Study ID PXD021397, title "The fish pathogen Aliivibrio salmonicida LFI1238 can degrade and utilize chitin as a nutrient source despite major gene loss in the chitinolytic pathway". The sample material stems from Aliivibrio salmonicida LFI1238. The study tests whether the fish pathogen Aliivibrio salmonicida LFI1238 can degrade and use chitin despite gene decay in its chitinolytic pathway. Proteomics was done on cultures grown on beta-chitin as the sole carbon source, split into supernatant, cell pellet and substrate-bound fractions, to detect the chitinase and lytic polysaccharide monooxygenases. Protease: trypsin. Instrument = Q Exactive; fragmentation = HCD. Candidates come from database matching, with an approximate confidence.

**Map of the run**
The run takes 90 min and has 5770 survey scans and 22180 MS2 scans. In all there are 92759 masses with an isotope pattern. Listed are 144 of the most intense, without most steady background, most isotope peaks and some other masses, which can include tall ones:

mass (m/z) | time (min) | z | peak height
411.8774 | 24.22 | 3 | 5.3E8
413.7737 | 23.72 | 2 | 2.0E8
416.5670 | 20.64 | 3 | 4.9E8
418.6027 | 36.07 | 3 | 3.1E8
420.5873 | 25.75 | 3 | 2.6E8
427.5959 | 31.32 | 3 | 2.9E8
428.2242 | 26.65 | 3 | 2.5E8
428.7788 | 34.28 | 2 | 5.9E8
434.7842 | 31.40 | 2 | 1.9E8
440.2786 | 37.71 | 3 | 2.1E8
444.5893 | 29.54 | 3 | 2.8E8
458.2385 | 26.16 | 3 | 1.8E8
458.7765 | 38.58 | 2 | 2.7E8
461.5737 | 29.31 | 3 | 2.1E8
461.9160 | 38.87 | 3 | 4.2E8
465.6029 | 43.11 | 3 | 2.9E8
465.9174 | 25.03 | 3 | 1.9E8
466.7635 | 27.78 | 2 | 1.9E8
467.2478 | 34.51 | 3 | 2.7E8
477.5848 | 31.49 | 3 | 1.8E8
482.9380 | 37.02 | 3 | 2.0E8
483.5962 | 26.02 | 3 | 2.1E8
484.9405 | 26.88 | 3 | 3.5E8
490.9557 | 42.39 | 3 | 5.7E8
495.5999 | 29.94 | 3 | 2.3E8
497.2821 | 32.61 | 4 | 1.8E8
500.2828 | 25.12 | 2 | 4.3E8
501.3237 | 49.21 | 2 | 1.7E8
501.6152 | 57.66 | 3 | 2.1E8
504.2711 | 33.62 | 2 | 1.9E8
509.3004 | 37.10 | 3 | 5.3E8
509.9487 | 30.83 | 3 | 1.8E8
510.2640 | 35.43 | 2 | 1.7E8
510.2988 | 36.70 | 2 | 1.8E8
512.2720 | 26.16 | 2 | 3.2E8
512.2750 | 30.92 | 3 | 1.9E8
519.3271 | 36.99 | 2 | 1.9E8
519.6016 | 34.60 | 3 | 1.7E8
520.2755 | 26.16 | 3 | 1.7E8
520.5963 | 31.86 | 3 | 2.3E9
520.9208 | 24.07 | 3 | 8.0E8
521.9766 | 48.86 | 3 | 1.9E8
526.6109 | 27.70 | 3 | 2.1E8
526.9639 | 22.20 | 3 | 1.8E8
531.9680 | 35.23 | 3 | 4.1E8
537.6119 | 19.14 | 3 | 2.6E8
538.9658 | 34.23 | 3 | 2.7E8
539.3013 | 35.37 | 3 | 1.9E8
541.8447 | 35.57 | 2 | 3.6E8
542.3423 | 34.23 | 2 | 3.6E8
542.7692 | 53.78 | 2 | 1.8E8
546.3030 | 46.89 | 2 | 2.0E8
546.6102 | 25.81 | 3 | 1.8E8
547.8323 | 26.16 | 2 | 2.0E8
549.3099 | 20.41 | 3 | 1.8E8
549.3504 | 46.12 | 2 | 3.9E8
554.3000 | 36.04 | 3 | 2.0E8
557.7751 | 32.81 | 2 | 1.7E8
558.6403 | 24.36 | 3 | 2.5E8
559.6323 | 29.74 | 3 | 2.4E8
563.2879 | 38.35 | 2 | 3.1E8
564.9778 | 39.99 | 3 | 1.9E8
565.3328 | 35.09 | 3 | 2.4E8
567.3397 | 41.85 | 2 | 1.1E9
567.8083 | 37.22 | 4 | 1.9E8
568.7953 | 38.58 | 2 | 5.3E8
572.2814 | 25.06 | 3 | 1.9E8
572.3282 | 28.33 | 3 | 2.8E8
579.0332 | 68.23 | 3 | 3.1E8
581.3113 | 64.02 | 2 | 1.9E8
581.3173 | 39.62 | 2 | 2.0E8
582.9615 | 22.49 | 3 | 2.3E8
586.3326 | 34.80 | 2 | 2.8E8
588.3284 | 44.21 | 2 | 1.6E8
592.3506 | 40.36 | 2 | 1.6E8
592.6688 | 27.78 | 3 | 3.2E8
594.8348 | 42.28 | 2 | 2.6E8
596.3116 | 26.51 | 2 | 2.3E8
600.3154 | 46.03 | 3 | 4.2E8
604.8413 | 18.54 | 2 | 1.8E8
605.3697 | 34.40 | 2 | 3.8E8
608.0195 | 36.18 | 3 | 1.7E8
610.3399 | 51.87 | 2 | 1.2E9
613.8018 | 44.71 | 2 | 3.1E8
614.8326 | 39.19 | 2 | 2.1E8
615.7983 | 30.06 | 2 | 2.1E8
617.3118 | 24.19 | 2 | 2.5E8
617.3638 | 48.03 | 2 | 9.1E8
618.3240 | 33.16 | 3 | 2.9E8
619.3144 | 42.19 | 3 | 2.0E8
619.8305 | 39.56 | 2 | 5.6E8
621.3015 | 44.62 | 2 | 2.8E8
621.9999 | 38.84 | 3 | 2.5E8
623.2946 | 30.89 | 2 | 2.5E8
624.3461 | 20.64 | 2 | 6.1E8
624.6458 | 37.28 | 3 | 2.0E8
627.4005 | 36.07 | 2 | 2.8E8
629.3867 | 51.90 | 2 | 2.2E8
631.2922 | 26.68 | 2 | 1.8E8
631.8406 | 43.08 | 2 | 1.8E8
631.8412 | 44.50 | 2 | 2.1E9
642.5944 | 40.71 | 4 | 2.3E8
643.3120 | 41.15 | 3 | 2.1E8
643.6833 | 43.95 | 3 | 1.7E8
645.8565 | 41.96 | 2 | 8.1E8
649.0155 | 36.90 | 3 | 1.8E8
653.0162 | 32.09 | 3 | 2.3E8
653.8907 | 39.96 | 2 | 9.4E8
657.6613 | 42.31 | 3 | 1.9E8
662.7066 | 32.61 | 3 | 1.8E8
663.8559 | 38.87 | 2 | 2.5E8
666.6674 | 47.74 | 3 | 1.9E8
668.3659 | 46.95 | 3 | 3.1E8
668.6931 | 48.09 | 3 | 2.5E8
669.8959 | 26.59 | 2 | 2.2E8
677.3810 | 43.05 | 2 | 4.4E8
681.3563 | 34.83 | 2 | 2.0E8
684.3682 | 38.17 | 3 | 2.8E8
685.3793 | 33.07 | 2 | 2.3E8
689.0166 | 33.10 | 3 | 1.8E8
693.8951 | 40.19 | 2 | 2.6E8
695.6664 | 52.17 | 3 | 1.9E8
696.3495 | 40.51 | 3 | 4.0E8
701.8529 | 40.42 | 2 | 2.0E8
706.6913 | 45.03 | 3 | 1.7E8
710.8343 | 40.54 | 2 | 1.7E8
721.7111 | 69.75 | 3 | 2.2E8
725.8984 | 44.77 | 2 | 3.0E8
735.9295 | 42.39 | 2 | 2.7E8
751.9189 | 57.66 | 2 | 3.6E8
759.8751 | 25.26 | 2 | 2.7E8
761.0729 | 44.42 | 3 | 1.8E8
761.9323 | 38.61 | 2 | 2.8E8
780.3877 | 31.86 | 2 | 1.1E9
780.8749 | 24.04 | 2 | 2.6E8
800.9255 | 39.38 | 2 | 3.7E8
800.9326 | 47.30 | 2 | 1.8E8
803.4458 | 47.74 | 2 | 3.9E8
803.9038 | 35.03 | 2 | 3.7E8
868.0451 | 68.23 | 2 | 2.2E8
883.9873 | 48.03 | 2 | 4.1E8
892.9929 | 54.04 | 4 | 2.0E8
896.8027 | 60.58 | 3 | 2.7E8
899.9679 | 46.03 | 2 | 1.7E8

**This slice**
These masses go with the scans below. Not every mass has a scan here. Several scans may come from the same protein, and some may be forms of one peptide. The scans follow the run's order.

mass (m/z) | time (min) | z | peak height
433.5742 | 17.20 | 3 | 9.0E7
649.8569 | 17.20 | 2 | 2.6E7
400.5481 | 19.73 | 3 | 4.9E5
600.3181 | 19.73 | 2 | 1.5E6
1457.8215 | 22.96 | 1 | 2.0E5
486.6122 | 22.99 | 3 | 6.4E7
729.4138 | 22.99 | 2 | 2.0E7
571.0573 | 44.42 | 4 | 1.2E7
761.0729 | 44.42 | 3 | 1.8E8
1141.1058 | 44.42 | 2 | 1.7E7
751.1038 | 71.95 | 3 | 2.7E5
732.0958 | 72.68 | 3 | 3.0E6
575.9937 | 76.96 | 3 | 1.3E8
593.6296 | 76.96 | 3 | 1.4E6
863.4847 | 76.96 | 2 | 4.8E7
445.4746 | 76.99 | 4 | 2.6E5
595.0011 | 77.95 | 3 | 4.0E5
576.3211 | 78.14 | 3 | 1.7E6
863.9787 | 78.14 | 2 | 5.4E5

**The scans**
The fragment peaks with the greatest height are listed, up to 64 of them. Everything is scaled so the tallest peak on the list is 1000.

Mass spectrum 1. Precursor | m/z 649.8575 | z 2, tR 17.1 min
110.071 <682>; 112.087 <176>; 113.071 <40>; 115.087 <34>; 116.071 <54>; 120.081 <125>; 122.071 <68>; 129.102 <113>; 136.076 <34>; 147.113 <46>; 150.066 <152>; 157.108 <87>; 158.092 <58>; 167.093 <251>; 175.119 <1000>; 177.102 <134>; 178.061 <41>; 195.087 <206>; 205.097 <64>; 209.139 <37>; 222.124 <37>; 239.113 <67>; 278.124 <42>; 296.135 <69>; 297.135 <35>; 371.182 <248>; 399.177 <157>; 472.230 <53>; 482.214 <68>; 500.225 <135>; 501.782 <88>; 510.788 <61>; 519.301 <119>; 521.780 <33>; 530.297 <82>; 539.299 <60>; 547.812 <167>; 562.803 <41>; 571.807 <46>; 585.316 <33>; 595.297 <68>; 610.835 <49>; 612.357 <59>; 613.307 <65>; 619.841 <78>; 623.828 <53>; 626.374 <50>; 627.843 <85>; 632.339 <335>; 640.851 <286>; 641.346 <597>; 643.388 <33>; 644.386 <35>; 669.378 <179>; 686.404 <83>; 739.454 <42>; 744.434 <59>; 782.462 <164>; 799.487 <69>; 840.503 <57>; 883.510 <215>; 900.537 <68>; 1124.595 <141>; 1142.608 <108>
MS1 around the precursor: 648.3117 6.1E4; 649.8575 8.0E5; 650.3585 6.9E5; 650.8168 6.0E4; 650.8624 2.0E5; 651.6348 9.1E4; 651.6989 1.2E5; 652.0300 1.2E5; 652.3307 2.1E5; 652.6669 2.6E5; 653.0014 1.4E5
Fragment assignments:
175.119 → y(1) +R
686.404 → y(6)
799.487 → y(7) +L
900.537 → y(8) +T
519.301 → y(9)++ +H
547.812 → y(10)++ +G
205.097 → b(2) +GF
399.177 → b(4) +GH
500.225 → b(5) +T
613.307 → b(6) +L
1124.595 → b(11)
562.803 → b(11)++
157.108 → y(1)-H2O
158.092 → y(1)-NH3
612.357 → y(5)-NH3
669.378 → y(6)-NH3
782.462 → y(7)-NH3
883.510 → y(8)-NH3
510.788 → y(9)-NH3++
539.299 → y(10)-NH3++
482.214 → b(5)-H2O
595.297 → b(6)-H2O
177.102 → a(2)
371.182 → a(4)
472.230 → a(5)
585.316 → a(6)
640.851 → parent-H2O++
641.346 → parent-NH3++
167.093 → int. GH-CO
195.087 → int. GH
239.113 → int. HT
278.124 → int. GHT-H2O
296.135 → int. GHT
110.071 → imm H
112.087 → imm R-NH3
120.081 → imm F
Best match: GFGHTLGNALRR - 99%

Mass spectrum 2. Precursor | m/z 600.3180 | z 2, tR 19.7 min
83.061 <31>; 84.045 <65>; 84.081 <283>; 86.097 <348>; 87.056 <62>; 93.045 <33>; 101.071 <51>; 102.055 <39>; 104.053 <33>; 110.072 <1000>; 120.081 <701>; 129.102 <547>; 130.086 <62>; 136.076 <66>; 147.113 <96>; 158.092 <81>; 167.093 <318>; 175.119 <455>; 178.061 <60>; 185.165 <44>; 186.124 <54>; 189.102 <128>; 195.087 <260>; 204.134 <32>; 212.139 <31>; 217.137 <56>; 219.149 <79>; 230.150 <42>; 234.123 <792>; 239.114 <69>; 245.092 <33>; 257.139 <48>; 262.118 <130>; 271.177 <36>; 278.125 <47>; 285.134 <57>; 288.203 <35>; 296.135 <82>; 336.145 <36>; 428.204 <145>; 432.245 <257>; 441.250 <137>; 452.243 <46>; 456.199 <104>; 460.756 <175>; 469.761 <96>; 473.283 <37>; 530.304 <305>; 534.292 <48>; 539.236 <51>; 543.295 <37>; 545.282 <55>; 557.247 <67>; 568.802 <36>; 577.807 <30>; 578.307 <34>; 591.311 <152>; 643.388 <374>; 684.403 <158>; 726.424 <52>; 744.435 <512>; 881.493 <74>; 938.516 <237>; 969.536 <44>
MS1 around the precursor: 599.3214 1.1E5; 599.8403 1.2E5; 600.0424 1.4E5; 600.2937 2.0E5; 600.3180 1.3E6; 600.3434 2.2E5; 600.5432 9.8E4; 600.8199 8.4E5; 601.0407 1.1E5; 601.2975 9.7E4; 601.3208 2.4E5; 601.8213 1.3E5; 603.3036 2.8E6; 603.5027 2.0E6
Fragment assignments:
175.119 → y(1) +R
288.203 → y(2) +L
473.283 → y(4) +NA
530.304 → y(5) +G
643.388 → y(6) +L
744.435 → y(7) +T
881.493 → y(8) +H
441.250 → y(8)++
938.516 → y(9) +G
469.761 → y(9)++
543.295 → y(10)++ +F
262.118 → b(2) +[Carbamidomethyl]-GF
456.199 → b(4) +GH
557.247 → b(5) +T
158.092 → y(1)-NH3
271.177 → y(2)-NH3
257.139 → y(5)-NH3++
726.424 → y(7)-H2O
432.245 → y(8)-H2O++
460.756 → y(9)-H2O++
534.292 → y(10)-H2O++
539.236 → b(5)-H2O
87.056 → a(1)
234.123 → a(2)
428.204 → a(4)
591.311 → parent-H2O++
167.093 → int. GH-CO
195.087 → int. GH
239.114 → int. HT
278.125 → int. GHT-H2O
296.135 → int. GHT
86.097 → imm L/I
110.072 → imm H
120.081 → imm F
Best match: [Carbamidomethyl]-GFGHTLGNALR - 85% or another sequence or form - 15%

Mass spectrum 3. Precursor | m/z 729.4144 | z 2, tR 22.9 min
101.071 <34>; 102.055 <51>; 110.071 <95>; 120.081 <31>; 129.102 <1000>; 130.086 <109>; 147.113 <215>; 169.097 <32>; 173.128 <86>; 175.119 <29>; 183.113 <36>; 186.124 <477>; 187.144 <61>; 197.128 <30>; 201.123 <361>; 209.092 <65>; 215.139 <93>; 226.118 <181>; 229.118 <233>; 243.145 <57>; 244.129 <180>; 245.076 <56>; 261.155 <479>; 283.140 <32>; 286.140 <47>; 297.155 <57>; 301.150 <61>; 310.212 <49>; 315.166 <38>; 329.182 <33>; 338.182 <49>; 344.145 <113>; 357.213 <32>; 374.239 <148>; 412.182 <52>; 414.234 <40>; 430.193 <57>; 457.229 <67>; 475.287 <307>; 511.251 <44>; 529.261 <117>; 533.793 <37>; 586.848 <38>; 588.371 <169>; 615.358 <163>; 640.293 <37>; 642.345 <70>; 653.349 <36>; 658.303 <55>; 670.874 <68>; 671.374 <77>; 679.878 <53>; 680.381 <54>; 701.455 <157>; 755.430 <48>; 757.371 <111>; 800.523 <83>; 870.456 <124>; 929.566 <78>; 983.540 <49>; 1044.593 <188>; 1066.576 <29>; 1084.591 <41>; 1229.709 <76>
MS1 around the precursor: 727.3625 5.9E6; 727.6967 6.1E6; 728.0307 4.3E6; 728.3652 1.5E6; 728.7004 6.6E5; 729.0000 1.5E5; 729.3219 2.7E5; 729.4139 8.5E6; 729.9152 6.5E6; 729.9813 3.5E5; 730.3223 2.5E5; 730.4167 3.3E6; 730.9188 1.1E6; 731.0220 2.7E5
Fragment assignments:
147.113 → y(1) +K
261.155 → y(2) +N
374.239 → y(3) +L
475.287 → y(4) +T
588.371 → y(5) +I
701.455 → y(6) +I
800.523 → y(7) +V
929.566 → y(8) +E
1044.593 → y(9) +D
586.848 → y(10)++ +K
1229.709 → y(11) +G
615.358 → y(11)++
679.878 → y(12)++ +E
229.118 → b(2) +VE
286.140 → b(3) +G
414.234 → b(4) +K
529.261 → b(5) +D
658.303 → b(6) +E
757.371 → b(7) +V
870.456 → b(8) +I
983.540 → b(9) +I
1084.591 → b(10) +T
129.102 → y(1)-H2O
130.086 → y(1)-NH3
243.145 → y(2)-H2O
244.129 → y(2)-NH3
357.213 → y(3)-NH3
670.874 → y(12)-H2O++
511.251 → b(5)-H2O
640.293 → b(6)-H2O
1066.576 → b(10)-H2O
533.793 → b(10)-H2O++
201.123 → a(2)
186.124 → int. GK
187.144 → int. IT-CO
197.128 → int. IT-H2O
215.139 → int. IT
245.076 → int. DE
297.155 → int. EGK-H2O
301.150 → int. GKD
315.166 → int. EGK
329.182 → int. TLN
344.145 → int. DEV
430.193 → int. EGKD
457.229 → int. DEVI
102.055 → imm E
671.374 → y(12)-H2O++ iso1
680.381 → y(12)++ iso1
Best match: VEGKDEVIITLNK - 99%

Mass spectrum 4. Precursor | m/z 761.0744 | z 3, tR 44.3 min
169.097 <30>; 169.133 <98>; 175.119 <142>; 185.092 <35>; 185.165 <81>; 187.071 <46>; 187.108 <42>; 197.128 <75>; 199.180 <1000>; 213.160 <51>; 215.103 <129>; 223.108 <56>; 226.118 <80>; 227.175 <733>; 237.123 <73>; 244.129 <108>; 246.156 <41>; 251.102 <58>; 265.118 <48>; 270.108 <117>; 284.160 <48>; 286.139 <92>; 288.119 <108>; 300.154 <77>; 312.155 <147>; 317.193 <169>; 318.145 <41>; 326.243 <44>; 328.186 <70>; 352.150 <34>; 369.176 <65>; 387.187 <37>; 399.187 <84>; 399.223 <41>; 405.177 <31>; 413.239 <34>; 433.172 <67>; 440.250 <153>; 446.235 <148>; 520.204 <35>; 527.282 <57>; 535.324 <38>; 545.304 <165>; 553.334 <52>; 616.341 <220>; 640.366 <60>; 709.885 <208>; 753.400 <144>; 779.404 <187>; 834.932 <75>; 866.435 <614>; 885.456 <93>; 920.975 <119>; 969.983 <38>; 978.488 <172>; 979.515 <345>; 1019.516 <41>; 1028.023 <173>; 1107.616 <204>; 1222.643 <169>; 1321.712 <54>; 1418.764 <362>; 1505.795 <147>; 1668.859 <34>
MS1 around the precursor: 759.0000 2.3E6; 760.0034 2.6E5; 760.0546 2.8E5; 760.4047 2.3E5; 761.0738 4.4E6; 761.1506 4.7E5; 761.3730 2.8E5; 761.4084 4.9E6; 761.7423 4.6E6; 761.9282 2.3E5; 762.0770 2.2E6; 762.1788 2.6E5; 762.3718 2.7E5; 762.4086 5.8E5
Fragment assignments:
175.119 → y(1) +R
246.156 → y(2) +A
317.193 → y(3) +A
446.235 → y(4) +E
545.304 → y(5) +V
616.341 → y(6) +A
779.404 → y(7) +Y
866.435 → y(8) +S
979.515 → y(9) +I
1107.616 → y(10) +K
1222.643 → y(11) +D
1321.712 → y(12) +V
1418.764 → y(13) +P
709.885 → y(13)++
1505.795 → y(14) +S
753.400 → y(14)++
1668.859 → y(15) +Y
834.932 → y(15)++
885.456 → y(16)++ +T
920.975 → y(17)++ +A
978.488 → y(18)++ +D
1028.023 → y(19)++ +V
227.175 → b(2) +LL
326.243 → b(3) +V
969.983 → y(18)-NH3++
1019.516 → y(19)-NH3++
199.180 → a(2)
169.133 → int. PV-CO
185.092 → int. SP
185.165 → int. LV-CO
187.071 → int. DA
187.108 → int. VD-CO
197.128 → int. PV
213.160 → int. LV
215.103 → int. VD
223.108 → int. YS-CO
237.123 → int. TY-CO
244.129 → int. DK
251.102 → int. YS
265.118 → int. TY
270.108 → int. DAT-H2O
284.160 → int. SPV
286.139 → int. VDA
288.119 → int. DAT
300.154 → int. AVE
312.155 → int. PVD
328.186 → int. LVD
352.150 → int. TYS
387.187 → int. VDAT
399.187 → int. SPVD
399.223 → int. LVDA
440.250 → int. PVDK
553.334 → int. PVDKI
640.366 → int. PVDKIS
Best match: LLVDATYSPVDKISYAVEAAR - 99%

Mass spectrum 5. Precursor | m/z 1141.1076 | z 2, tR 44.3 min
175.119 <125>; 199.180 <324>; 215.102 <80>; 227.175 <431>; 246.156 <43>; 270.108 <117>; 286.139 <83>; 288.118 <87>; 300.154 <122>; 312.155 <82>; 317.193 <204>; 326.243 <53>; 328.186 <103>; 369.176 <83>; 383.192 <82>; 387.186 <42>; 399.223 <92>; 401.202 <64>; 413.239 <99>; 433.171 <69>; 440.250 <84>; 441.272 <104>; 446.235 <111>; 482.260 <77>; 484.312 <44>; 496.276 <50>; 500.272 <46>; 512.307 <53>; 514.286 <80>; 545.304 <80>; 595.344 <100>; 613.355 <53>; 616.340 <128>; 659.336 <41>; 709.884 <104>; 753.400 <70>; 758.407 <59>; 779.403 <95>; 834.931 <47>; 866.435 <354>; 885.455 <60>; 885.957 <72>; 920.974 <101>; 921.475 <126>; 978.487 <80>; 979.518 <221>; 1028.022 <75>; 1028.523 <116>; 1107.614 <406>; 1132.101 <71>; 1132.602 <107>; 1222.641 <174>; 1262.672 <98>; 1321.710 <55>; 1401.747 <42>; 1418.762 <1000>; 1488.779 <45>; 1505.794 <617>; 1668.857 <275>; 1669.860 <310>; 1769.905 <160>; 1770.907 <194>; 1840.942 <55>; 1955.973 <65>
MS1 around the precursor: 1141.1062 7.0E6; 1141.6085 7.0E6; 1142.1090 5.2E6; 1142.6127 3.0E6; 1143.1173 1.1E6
Same neutral mass as scan 4, in a different charge state and at about the same time. The peaks in common include that scan's y(14), y(14)++, y(15), y(15)++, y(16)++, y(17)++, y(18)++ and y(19)++.
Fragment assignments:
175.119 → y(1) +R
246.156 → y(2) +A
317.193 → y(3) +A
446.235 → y(4) +E
545.304 → y(5) +V
616.340 → y(6) +A
779.403 → y(7) +Y
866.435 → y(8) +S
979.518 → y(9) +I
1107.614 → y(10) +K
1222.641 → y(11) +D
1321.710 → y(12) +V
1418.762 → y(13) +P
709.884 → y(13)++
1505.794 → y(14) +S
753.400 → y(14)++
1668.857 → y(15) +Y
834.931 → y(15)++
1769.905 → y(16) +T
885.455 → y(16)++
1840.942 → y(17) +A
920.974 → y(17)++
1955.973 → y(18) +D
978.487 → y(18)++
1028.022 → y(19)++ +V
227.175 → b(2) +LL
326.243 → b(3) +V
441.272 → b(4) +D
512.307 → b(5) +A
613.355 → b(6) +T
1401.747 → y(13)-NH3
1488.779 → y(14)-NH3
595.344 → b(6)-H2O
758.407 → b(7)-H2O
199.180 → a(2)
484.312 → a(5)
1132.101 → parent-H2O++
1132.602 → parent-NH3++
215.102 → int. VD
270.108 → int. DAT-H2O
286.139 → int. VDA
288.118 → int. DAT
300.154 → int. AVE
312.155 → int. PVD
328.186 → int. LVD
387.186 → int. VDAT
399.223 → int. LVDA
440.250 → int. PVDK
885.957 → y(16)++ iso1
921.475 → y(17)++ iso1
1028.523 → y(19)++ iso1
1669.860 → y(15) iso1
1770.907 → y(16) iso1
Best match: LLVDATYSPVDKISYAVEAAR - 99%

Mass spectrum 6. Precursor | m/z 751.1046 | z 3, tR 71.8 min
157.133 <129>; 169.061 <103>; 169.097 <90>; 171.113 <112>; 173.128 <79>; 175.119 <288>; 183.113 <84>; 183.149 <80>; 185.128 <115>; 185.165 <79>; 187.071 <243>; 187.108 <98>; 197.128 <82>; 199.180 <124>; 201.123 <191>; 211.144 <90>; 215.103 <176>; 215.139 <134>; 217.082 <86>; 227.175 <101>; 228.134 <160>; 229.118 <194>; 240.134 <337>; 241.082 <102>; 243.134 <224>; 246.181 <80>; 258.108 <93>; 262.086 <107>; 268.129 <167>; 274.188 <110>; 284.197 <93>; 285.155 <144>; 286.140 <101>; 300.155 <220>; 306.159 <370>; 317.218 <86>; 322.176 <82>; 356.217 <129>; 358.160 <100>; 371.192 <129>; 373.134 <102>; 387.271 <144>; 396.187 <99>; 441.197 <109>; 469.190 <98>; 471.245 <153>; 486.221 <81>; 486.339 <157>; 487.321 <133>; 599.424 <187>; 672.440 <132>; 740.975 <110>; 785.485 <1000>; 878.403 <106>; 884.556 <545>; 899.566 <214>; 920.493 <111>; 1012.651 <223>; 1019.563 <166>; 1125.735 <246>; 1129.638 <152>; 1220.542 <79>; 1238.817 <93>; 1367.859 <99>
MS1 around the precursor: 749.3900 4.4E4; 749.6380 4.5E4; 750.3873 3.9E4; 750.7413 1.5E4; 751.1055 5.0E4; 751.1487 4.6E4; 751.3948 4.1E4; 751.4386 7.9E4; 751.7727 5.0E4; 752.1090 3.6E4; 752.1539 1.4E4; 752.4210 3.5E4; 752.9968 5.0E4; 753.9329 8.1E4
Fragment assignments:
246.181 → y(2) +VK
317.218 → y(3) +A
487.321 → y(5) +GL
672.440 → y(6) +K[Carbamidomethyl]
899.566 → y(8) +NL
1012.651 → y(9) +L
1125.735 → y(10) +L
1238.817 → y(11) +I
1367.859 → y(12) +E
740.975 → y(13)++ +L
187.071 → b(2) +EG
286.140 → b(3) +V
169.061 → b(2)-H2O
268.129 → b(3)-H2O
396.187 → b(4)-H2O
284.197 → int. LAV
285.155 → int. GVQ
356.217 → int. ILE
358.160 → int. EDI
373.134 → int. QED
471.245 → int. EDIL
486.221 → int. QEDI
Best match: EGVQEDILEILLNLK[Carbamidomethyl]GLAVK - 75% or another sequence or form - 25%

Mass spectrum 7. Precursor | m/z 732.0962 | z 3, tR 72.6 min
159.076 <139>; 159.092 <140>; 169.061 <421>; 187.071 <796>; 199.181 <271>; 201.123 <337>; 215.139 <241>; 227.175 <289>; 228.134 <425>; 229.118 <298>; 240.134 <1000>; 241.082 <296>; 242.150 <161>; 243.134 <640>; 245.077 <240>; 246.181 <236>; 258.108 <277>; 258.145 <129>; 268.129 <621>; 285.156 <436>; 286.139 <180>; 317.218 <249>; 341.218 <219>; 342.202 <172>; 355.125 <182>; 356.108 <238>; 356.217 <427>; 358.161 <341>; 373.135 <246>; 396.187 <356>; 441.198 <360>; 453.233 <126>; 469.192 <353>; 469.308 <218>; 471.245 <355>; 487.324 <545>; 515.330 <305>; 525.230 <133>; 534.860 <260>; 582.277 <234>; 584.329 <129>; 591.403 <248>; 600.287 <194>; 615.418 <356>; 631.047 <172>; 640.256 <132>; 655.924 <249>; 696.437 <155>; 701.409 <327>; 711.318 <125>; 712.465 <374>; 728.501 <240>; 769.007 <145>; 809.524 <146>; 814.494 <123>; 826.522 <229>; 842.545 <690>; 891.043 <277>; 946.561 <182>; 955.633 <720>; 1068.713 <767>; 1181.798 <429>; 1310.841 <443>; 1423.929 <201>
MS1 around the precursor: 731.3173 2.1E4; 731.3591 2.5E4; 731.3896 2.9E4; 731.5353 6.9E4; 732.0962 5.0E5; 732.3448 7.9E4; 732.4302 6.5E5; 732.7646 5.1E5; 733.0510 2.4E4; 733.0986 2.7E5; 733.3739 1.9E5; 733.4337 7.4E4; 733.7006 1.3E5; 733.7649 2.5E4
Fragment assignments:
246.181 → y(2) +VK
317.218 → y(3) +A
487.324 → y(5) +GL
615.418 → y(6) +K
728.501 → y(7) +L
842.545 → y(8) +N
955.633 → y(9) +L
1068.713 → y(10) +L
534.860 → y(10)++
1181.798 → y(11) +I
591.403 → y(11)++
1310.841 → y(12) +E
655.924 → y(12)++
1423.929 → y(13) +L
712.465 → y(13)++
769.007 → y(14)++ +I
826.522 → y(15)++ +D
891.043 → y(16)++ +E
187.071 → b(2) +EG
286.139 → b(3) +V
946.561 → y(17)-NH3++
169.061 → b(2)-H2O
268.129 → b(3)-H2O
396.187 → b(4)-H2O
525.230 → b(5)-H2O
640.256 → b(6)-H2O
159.076 → a(2)
258.145 → a(3)
199.181 → int. IL-CO
201.123 → int. DI-CO
215.139 → int. LE-CO
227.175 → int. IL
228.134 → int. VQ
229.118 → int. DI
242.150 → int. GLA
243.134 → int. LE
245.077 → int. ED
258.108 → int. QE
285.156 → int. GVQ
341.218 → int. LLN
342.202 → int. DIL
355.125 → int. QED-H2O
356.217 → int. ILE
358.161 → int. EDI
373.135 → int. QED
471.245 → int. EDIL
Best match: EGVQEDILEILLNLKGLAVK - 99%

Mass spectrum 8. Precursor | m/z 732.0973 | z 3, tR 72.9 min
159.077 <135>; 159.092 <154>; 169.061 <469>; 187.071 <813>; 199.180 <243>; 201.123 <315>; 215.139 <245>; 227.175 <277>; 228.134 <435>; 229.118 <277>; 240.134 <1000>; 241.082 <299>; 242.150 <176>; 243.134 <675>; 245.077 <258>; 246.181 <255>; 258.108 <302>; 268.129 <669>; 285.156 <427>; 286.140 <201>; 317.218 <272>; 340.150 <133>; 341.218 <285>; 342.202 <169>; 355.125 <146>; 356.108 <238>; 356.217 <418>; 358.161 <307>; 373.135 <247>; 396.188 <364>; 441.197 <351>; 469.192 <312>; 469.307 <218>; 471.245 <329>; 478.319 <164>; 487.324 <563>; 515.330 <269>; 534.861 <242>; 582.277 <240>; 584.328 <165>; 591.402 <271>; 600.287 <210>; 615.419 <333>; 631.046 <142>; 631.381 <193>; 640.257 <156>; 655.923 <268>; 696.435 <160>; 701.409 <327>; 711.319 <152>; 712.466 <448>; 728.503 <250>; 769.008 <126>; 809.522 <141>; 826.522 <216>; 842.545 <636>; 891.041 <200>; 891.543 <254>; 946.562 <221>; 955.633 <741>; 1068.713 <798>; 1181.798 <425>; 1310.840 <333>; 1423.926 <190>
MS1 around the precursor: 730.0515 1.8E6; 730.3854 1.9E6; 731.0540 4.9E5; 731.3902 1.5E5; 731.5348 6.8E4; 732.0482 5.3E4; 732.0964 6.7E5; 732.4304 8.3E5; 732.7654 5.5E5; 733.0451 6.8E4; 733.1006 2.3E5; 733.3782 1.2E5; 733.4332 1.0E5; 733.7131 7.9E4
The same precursor as scan 7 and at about the same time. Recurring here: scan 7's y(11)++, y(12), y(12)++, y(13), y(13)++, y(14)++, y(15)++ and y(16)++.
Fragment assignments:
246.181 → y(2) +VK
317.218 → y(3) +A
487.324 → y(5) +GL
615.419 → y(6) +K
728.503 → y(7) +L
842.545 → y(8) +N
955.633 → y(9) +L
478.319 → y(9)++
1068.713 → y(10) +L
534.861 → y(10)++
1181.798 → y(11) +I
591.402 → y(11)++
1310.840 → y(12) +E
655.923 → y(12)++
1423.926 → y(13) +L
712.466 → y(13)++
769.008 → y(14)++ +I
826.522 → y(15)++ +D
891.041 → y(16)++ +E
187.071 → b(2) +EG
286.140 → b(3) +V
946.562 → y(17)-NH3++
169.061 → b(2)-H2O
268.129 → b(3)-H2O
396.188 → b(4)-H2O
640.257 → b(6)-H2O
159.077 → a(2)
199.180 → int. IL-CO
201.123 → int. DI-CO
215.139 → int. LE-CO
227.175 → int. IL
228.134 → int. VQ
229.118 → int. DI
242.150 → int. GLA
243.134 → int. LE
245.077 → int. ED
258.108 → int. QE
285.156 → int. GVQ
340.150 → int. EDI-H2O
341.218 → int. LLN
342.202 → int. DIL
355.125 → int. QED-H2O
356.217 → int. ILE
358.161 → int. EDI
373.135 → int. QED
471.245 → int. EDIL
891.543 → y(16)++ iso1
Best match: EGVQEDILEILLNLKGLAVK - 99%

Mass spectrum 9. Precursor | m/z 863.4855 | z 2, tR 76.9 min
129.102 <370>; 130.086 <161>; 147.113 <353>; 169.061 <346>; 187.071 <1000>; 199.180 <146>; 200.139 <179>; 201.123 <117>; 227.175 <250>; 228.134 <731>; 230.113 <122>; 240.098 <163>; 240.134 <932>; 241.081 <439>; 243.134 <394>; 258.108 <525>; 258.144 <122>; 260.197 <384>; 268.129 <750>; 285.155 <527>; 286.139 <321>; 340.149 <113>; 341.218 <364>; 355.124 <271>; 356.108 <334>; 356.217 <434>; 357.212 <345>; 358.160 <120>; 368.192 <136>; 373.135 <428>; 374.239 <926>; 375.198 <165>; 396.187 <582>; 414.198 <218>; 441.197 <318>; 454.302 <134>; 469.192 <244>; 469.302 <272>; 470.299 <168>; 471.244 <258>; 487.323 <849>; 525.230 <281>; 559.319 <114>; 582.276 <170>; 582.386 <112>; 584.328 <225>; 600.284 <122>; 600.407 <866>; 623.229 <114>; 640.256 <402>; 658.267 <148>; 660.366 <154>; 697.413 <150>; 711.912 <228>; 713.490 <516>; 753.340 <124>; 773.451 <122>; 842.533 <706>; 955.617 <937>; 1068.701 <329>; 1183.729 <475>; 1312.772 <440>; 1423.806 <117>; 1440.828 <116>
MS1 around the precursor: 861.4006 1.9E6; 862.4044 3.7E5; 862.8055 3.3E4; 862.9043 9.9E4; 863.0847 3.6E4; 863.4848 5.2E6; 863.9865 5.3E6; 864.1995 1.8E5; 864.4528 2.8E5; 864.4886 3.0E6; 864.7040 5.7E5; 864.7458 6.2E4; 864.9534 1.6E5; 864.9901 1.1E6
Compared with scan 7, this peptide measures about 468.31 Da lighter. Recurring here: scan 7's b(2) and b(3). Shifted by that mass: that scan's y(6) to 147.113 (y(1) here), y(7) to 260.197 (y(2) here), y(8) to 374.239 (y(3) here), y(9) to 487.323 (y(4) here), y(10) to 600.407 (y(5) here).
Fragment assignments:
147.113 → y(1) +K
260.197 → y(2) +L
374.239 → y(3) +N
487.323 → y(4) +L
600.407 → y(5) +L
713.490 → y(6) +I
842.533 → y(7) +E
955.617 → y(8) +L
1068.701 → y(9) +I
1183.729 → y(10) +D
1312.772 → y(11) +E
1440.828 → y(12) +Q
187.071 → b(2) +EG
286.139 → b(3) +V
414.198 → b(4) +Q
658.267 → b(6) +ED
129.102 → y(1)-H2O
130.086 → y(1)-NH3
357.212 → y(3)-NH3
470.299 → y(4)-NH3
1423.806 → y(12)-NH3
711.912 → y(12)-H2O++
169.061 → b(2)-H2O
268.129 → b(3)-H2O
396.187 → b(4)-H2O
525.230 → b(5)-H2O
640.256 → b(6)-H2O
753.340 → b(7)-H2O
258.144 → a(3)
199.180 → int. IL-CO
200.139 → int. VQ-CO
227.175 → int. IL
228.134 → int. VQ
230.113 → int. QE-CO
240.098 → int. QE-H2O
243.134 → int. LE
258.108 → int. QE
285.155 → int. GVQ
340.149 → int. EDI-H2O
341.218 → int. LLN
355.124 → int. QED-H2O
356.217 → int. ILE
358.160 → int. EDI
373.135 → int. QED
454.302 → int. ILLN
469.302 → int. ILEI
471.244 → int. EDIL
Best match: EGVQEDILEILLNLK - 99%

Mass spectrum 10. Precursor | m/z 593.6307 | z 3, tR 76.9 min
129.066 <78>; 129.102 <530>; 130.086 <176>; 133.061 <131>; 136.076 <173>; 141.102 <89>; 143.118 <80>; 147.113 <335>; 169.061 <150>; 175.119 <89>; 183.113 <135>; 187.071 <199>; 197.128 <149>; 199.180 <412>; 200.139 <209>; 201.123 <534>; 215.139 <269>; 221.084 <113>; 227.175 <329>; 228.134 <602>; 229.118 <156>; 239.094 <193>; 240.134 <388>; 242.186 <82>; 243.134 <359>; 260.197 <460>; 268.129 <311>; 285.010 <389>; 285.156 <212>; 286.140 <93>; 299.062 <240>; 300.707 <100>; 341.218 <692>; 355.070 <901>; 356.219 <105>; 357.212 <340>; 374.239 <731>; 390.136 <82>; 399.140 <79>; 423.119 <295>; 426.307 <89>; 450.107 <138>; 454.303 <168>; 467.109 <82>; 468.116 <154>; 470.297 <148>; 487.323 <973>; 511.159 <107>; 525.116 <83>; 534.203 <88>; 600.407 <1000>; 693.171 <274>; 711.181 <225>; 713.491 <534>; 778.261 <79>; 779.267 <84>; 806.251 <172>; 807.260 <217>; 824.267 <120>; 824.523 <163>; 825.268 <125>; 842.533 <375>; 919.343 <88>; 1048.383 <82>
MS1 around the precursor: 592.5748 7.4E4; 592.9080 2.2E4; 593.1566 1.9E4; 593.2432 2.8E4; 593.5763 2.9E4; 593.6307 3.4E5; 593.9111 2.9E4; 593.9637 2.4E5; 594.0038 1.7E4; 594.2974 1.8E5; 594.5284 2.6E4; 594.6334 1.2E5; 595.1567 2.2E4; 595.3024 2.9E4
Compared with scan 9, this peptide measures about 52.91 Da heavier. Recurring here: scan 9's b(3), y(1), y(2), y(3), y(4), y(5), y(6) and y(7). Shifted by that mass: that scan's b(6) to 711.181.
Fragment assignments:
147.113 → y(1) +K
260.197 → y(2) +L
374.239 → y(3) +N
487.323 → y(4) +L
600.407 → y(5) +L
300.707 → y(5)++
713.491 → y(6) +I
842.533 → y(7) +E
187.071 → b(2) +EG
286.140 → b(3) +V
711.181 → b(6) +QE[Cation:Fe]D
824.267 → b(7) +I
129.102 → y(1)-H2O
130.086 → y(1)-NH3
242.186 → y(2)-H2O
357.212 → y(3)-NH3
470.297 → y(4)-NH3
824.523 → y(7)-H2O
169.061 → b(2)-H2O
268.129 → b(3)-H2O
693.171 → b(6)-H2O
806.251 → b(7)-H2O
919.343 → b(8)-H2O
1048.383 → b(9)-H2O
199.180 → int. IL-CO
200.139 → int. VQ-CO
201.123 → int. DI-CO
215.139 → int. LE-CO
227.175 → int. IL
228.134 → int. VQ
229.118 → int. DI
243.134 → int. LE
285.156 → int. GVQ
341.218 → int. LLN
356.219 → int. ILE
454.303 → int. ILLN
467.109 → int. GVQE[Cation:Fe]
525.116 → int. VQE[Cation:Fe]D
825.268 → b(7) iso1
Best match: EGVQEDILEILLNLK + an iron(III) ion in place of three protons (+52.911 Da) (site open) - 90%

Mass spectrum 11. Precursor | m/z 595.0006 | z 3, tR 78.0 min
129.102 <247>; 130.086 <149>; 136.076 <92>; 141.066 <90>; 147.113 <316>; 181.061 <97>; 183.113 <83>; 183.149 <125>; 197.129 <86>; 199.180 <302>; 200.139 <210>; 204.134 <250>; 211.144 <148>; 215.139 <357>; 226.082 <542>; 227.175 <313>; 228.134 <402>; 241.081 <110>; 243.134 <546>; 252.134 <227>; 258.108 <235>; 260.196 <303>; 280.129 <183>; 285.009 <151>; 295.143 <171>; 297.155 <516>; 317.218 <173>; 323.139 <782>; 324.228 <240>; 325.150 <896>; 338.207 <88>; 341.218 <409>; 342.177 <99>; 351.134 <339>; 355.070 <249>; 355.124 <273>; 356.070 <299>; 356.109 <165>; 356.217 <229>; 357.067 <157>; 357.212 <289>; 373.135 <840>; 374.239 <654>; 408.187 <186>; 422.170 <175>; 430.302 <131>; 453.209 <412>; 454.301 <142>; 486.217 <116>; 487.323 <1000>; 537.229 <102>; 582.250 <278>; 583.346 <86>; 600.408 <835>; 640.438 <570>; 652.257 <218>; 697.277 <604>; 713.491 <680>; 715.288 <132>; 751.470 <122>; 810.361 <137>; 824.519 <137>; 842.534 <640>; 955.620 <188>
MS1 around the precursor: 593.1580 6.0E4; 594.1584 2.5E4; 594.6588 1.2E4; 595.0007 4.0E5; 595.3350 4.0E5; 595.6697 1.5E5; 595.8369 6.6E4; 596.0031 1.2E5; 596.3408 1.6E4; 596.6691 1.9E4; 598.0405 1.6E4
Fragment assignments:
147.113 → y(1) +K
260.196 → y(2) +L
374.239 → y(3) +N
487.323 → y(4) +L
600.408 → y(5) +L
713.491 → y(6) +I
842.534 → y(7) +E
955.620 → y(8) +L
715.288 → b(6)
129.102 → y(1)-H2O
130.086 → y(1)-NH3
357.212 → y(3)-NH3
824.519 → y(7)-H2O
226.082 → b(2)-H2O
325.150 → b(3)-H2O
453.209 → b(4)-H2O
582.250 → b(5)-H2O
697.277 → b(6)-H2O
810.361 → b(7)-H2O
199.180 → int. IL-CO
200.139 → int. VQ-CO
215.139 → int. LE-CO
227.175 → int. IL
228.134 → int. VQ
243.134 → int. LE
258.108 → int. QE
338.207 → int. ILE-H2O
341.218 → int. LLN
355.124 → int. QED-H2O
356.217 → int. ILE
373.135 → int. QED
454.301 → int. ILLN
486.217 → int. QEDI
Best match: E[Carbamidomethyl]GVQEDILEILLNLK - 40% or [Carbamidomethyl]-EGVQEDILEILLNLK - 15% or another sequence or form - 45%

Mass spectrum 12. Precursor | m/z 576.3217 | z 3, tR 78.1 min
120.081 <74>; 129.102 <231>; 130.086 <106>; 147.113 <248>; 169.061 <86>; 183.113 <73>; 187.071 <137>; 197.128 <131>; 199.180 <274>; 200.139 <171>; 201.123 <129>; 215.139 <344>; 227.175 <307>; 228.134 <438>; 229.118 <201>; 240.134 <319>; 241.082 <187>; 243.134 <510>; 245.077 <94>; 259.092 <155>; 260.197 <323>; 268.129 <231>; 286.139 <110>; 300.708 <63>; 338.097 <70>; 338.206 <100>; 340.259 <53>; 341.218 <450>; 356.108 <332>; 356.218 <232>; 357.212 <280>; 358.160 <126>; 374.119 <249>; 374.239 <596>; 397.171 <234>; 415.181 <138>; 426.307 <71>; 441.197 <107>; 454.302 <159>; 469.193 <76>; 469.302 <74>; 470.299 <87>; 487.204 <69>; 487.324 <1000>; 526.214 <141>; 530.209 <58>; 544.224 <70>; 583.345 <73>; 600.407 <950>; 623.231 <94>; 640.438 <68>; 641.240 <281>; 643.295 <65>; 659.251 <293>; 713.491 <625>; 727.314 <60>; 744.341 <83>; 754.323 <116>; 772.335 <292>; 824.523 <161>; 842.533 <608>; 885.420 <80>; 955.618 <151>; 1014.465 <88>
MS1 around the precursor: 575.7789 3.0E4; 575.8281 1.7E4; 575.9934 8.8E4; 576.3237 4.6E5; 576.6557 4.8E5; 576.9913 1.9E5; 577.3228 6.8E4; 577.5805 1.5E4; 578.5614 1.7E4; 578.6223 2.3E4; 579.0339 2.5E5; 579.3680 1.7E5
Relative to scan 9, the neutral mass is about 0.99 Da heavier. Shared peaks include scan 9's y(1), y(2), y(3), y(4), y(5), y(6), y(7) and y(8). Shifted by that mass: scan 9's b(4) to 415.181, b(6) to 659.251.
Fragment assignments:
147.113 → y(1) +K
260.197 → y(2) +L
374.239 → y(3) +N
487.324 → y(4) +L
600.407 → y(5) +L
300.708 → y(5)++
713.491 → y(6) +I
842.533 → y(7) +E
955.618 → y(8) +L
187.071 → b(2) +EG
286.139 → b(3) +V
415.181 → b(4) +Q[Deamidated]
544.224 → b(5) +E
659.251 → b(6) +D
772.335 → b(7) +I
885.420 → b(8) +L
1014.465 → b(9) +E
129.102 → y(1)-H2O
130.086 → y(1)-NH3
357.212 → y(3)-NH3
470.299 → y(4)-NH3
824.523 → y(7)-H2O
169.061 → b(2)-H2O
268.129 → b(3)-H2O
397.171 → b(4)-H2O
526.214 → b(5)-H2O
641.240 → b(6)-H2O
754.323 → b(7)-H2O
744.341 → a(7)
199.180 → int. IL-CO
200.139 → int. LN-CO
201.123 → int. VQ[Deamidated]-CO
215.139 → int. LE-CO
227.175 → int. IL
228.134 → int. LN
229.118 → int. VQ[Deamidated]
241.082 → int. Q[Deamidated]E-H2O
243.134 → int. LE
245.077 → int. ED
259.092 → int. Q[Deamidated]E
338.206 → int. ILE-H2O
340.259 → int. ILL
341.218 → int. LLN
356.108 → int. Q[Deamidated]ED-H2O
356.218 → int. ILE
358.160 → int. VQ[Deamidated]E
374.119 → int. Q[Deamidated]ED
454.302 → int. ILLN
469.302 → int. ILEI
487.204 → int. Q[Deamidated]EDI
Best match: EGVQ[Deamidated]EDILEILLNLK - 99%

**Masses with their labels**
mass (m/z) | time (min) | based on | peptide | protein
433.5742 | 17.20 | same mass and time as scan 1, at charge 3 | GFGHTLGNALRR | rpoA
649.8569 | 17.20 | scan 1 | GFGHTLGNALRR | rpoA
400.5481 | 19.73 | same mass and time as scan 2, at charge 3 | [Carbamidomethyl]-GFGHTLGNALR | rpoA
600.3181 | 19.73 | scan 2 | [Carbamidomethyl]-GFGHTLGNALR | rpoA
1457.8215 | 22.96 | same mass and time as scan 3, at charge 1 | VEGKDEVIITLNK | rpoA
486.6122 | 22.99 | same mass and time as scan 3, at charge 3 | VEGKDEVIITLNK | rpoA
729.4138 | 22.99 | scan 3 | VEGKDEVIITLNK | rpoA
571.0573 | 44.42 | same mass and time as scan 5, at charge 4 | LLVDATYSPVDKISYAVEAAR | rpoA
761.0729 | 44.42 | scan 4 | LLVDATYSPVDKISYAVEAAR | rpoA
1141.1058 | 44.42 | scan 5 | LLVDATYSPVDKISYAVEAAR | rpoA
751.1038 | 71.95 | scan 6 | EGVQEDILEILLNLK[Carbamidomethyl]GLAVK (uncertain) | rpoA, if the peptide is right
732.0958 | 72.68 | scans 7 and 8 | EGVQEDILEILLNLKGLAVK | rpoA
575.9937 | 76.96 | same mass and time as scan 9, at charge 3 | EGVQEDILEILLNLK | rpoA
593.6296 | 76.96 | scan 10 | EGVQEDILEILLNLK and an iron(III) ion in place of three protons (+52.911 Da), position not fixed by the fragments | rpoA
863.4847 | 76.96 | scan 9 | EGVQEDILEILLNLK | rpoA
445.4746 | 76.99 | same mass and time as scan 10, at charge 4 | EGVQEDILEILLNLK with an iron(III) ion in place of three protons (+52.911 Da); the site is not settled | rpoA
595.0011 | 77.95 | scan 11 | E[Carbamidomethyl]GVQEDILEILLNLK (only a guess) | rpoA, if the peptide is right
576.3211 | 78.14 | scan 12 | EGVQ[Deamidated]EDILEILLNLK | rpoA
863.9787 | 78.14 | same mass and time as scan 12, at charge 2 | EGVQ[Deamidated]EDILEILLNLK | rpoA

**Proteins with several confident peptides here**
- Scans 1, 2, 3, 4, 5, 7, 8, 9, 10 and 12: 6 peptides of DNA-directed RNA polymerase subunit alpha (rpoA, B6EPU9). These scans cover residues 34-45, 72-104 and 171-191 of its 329 residues. Scans 6 and 11 may belong here too.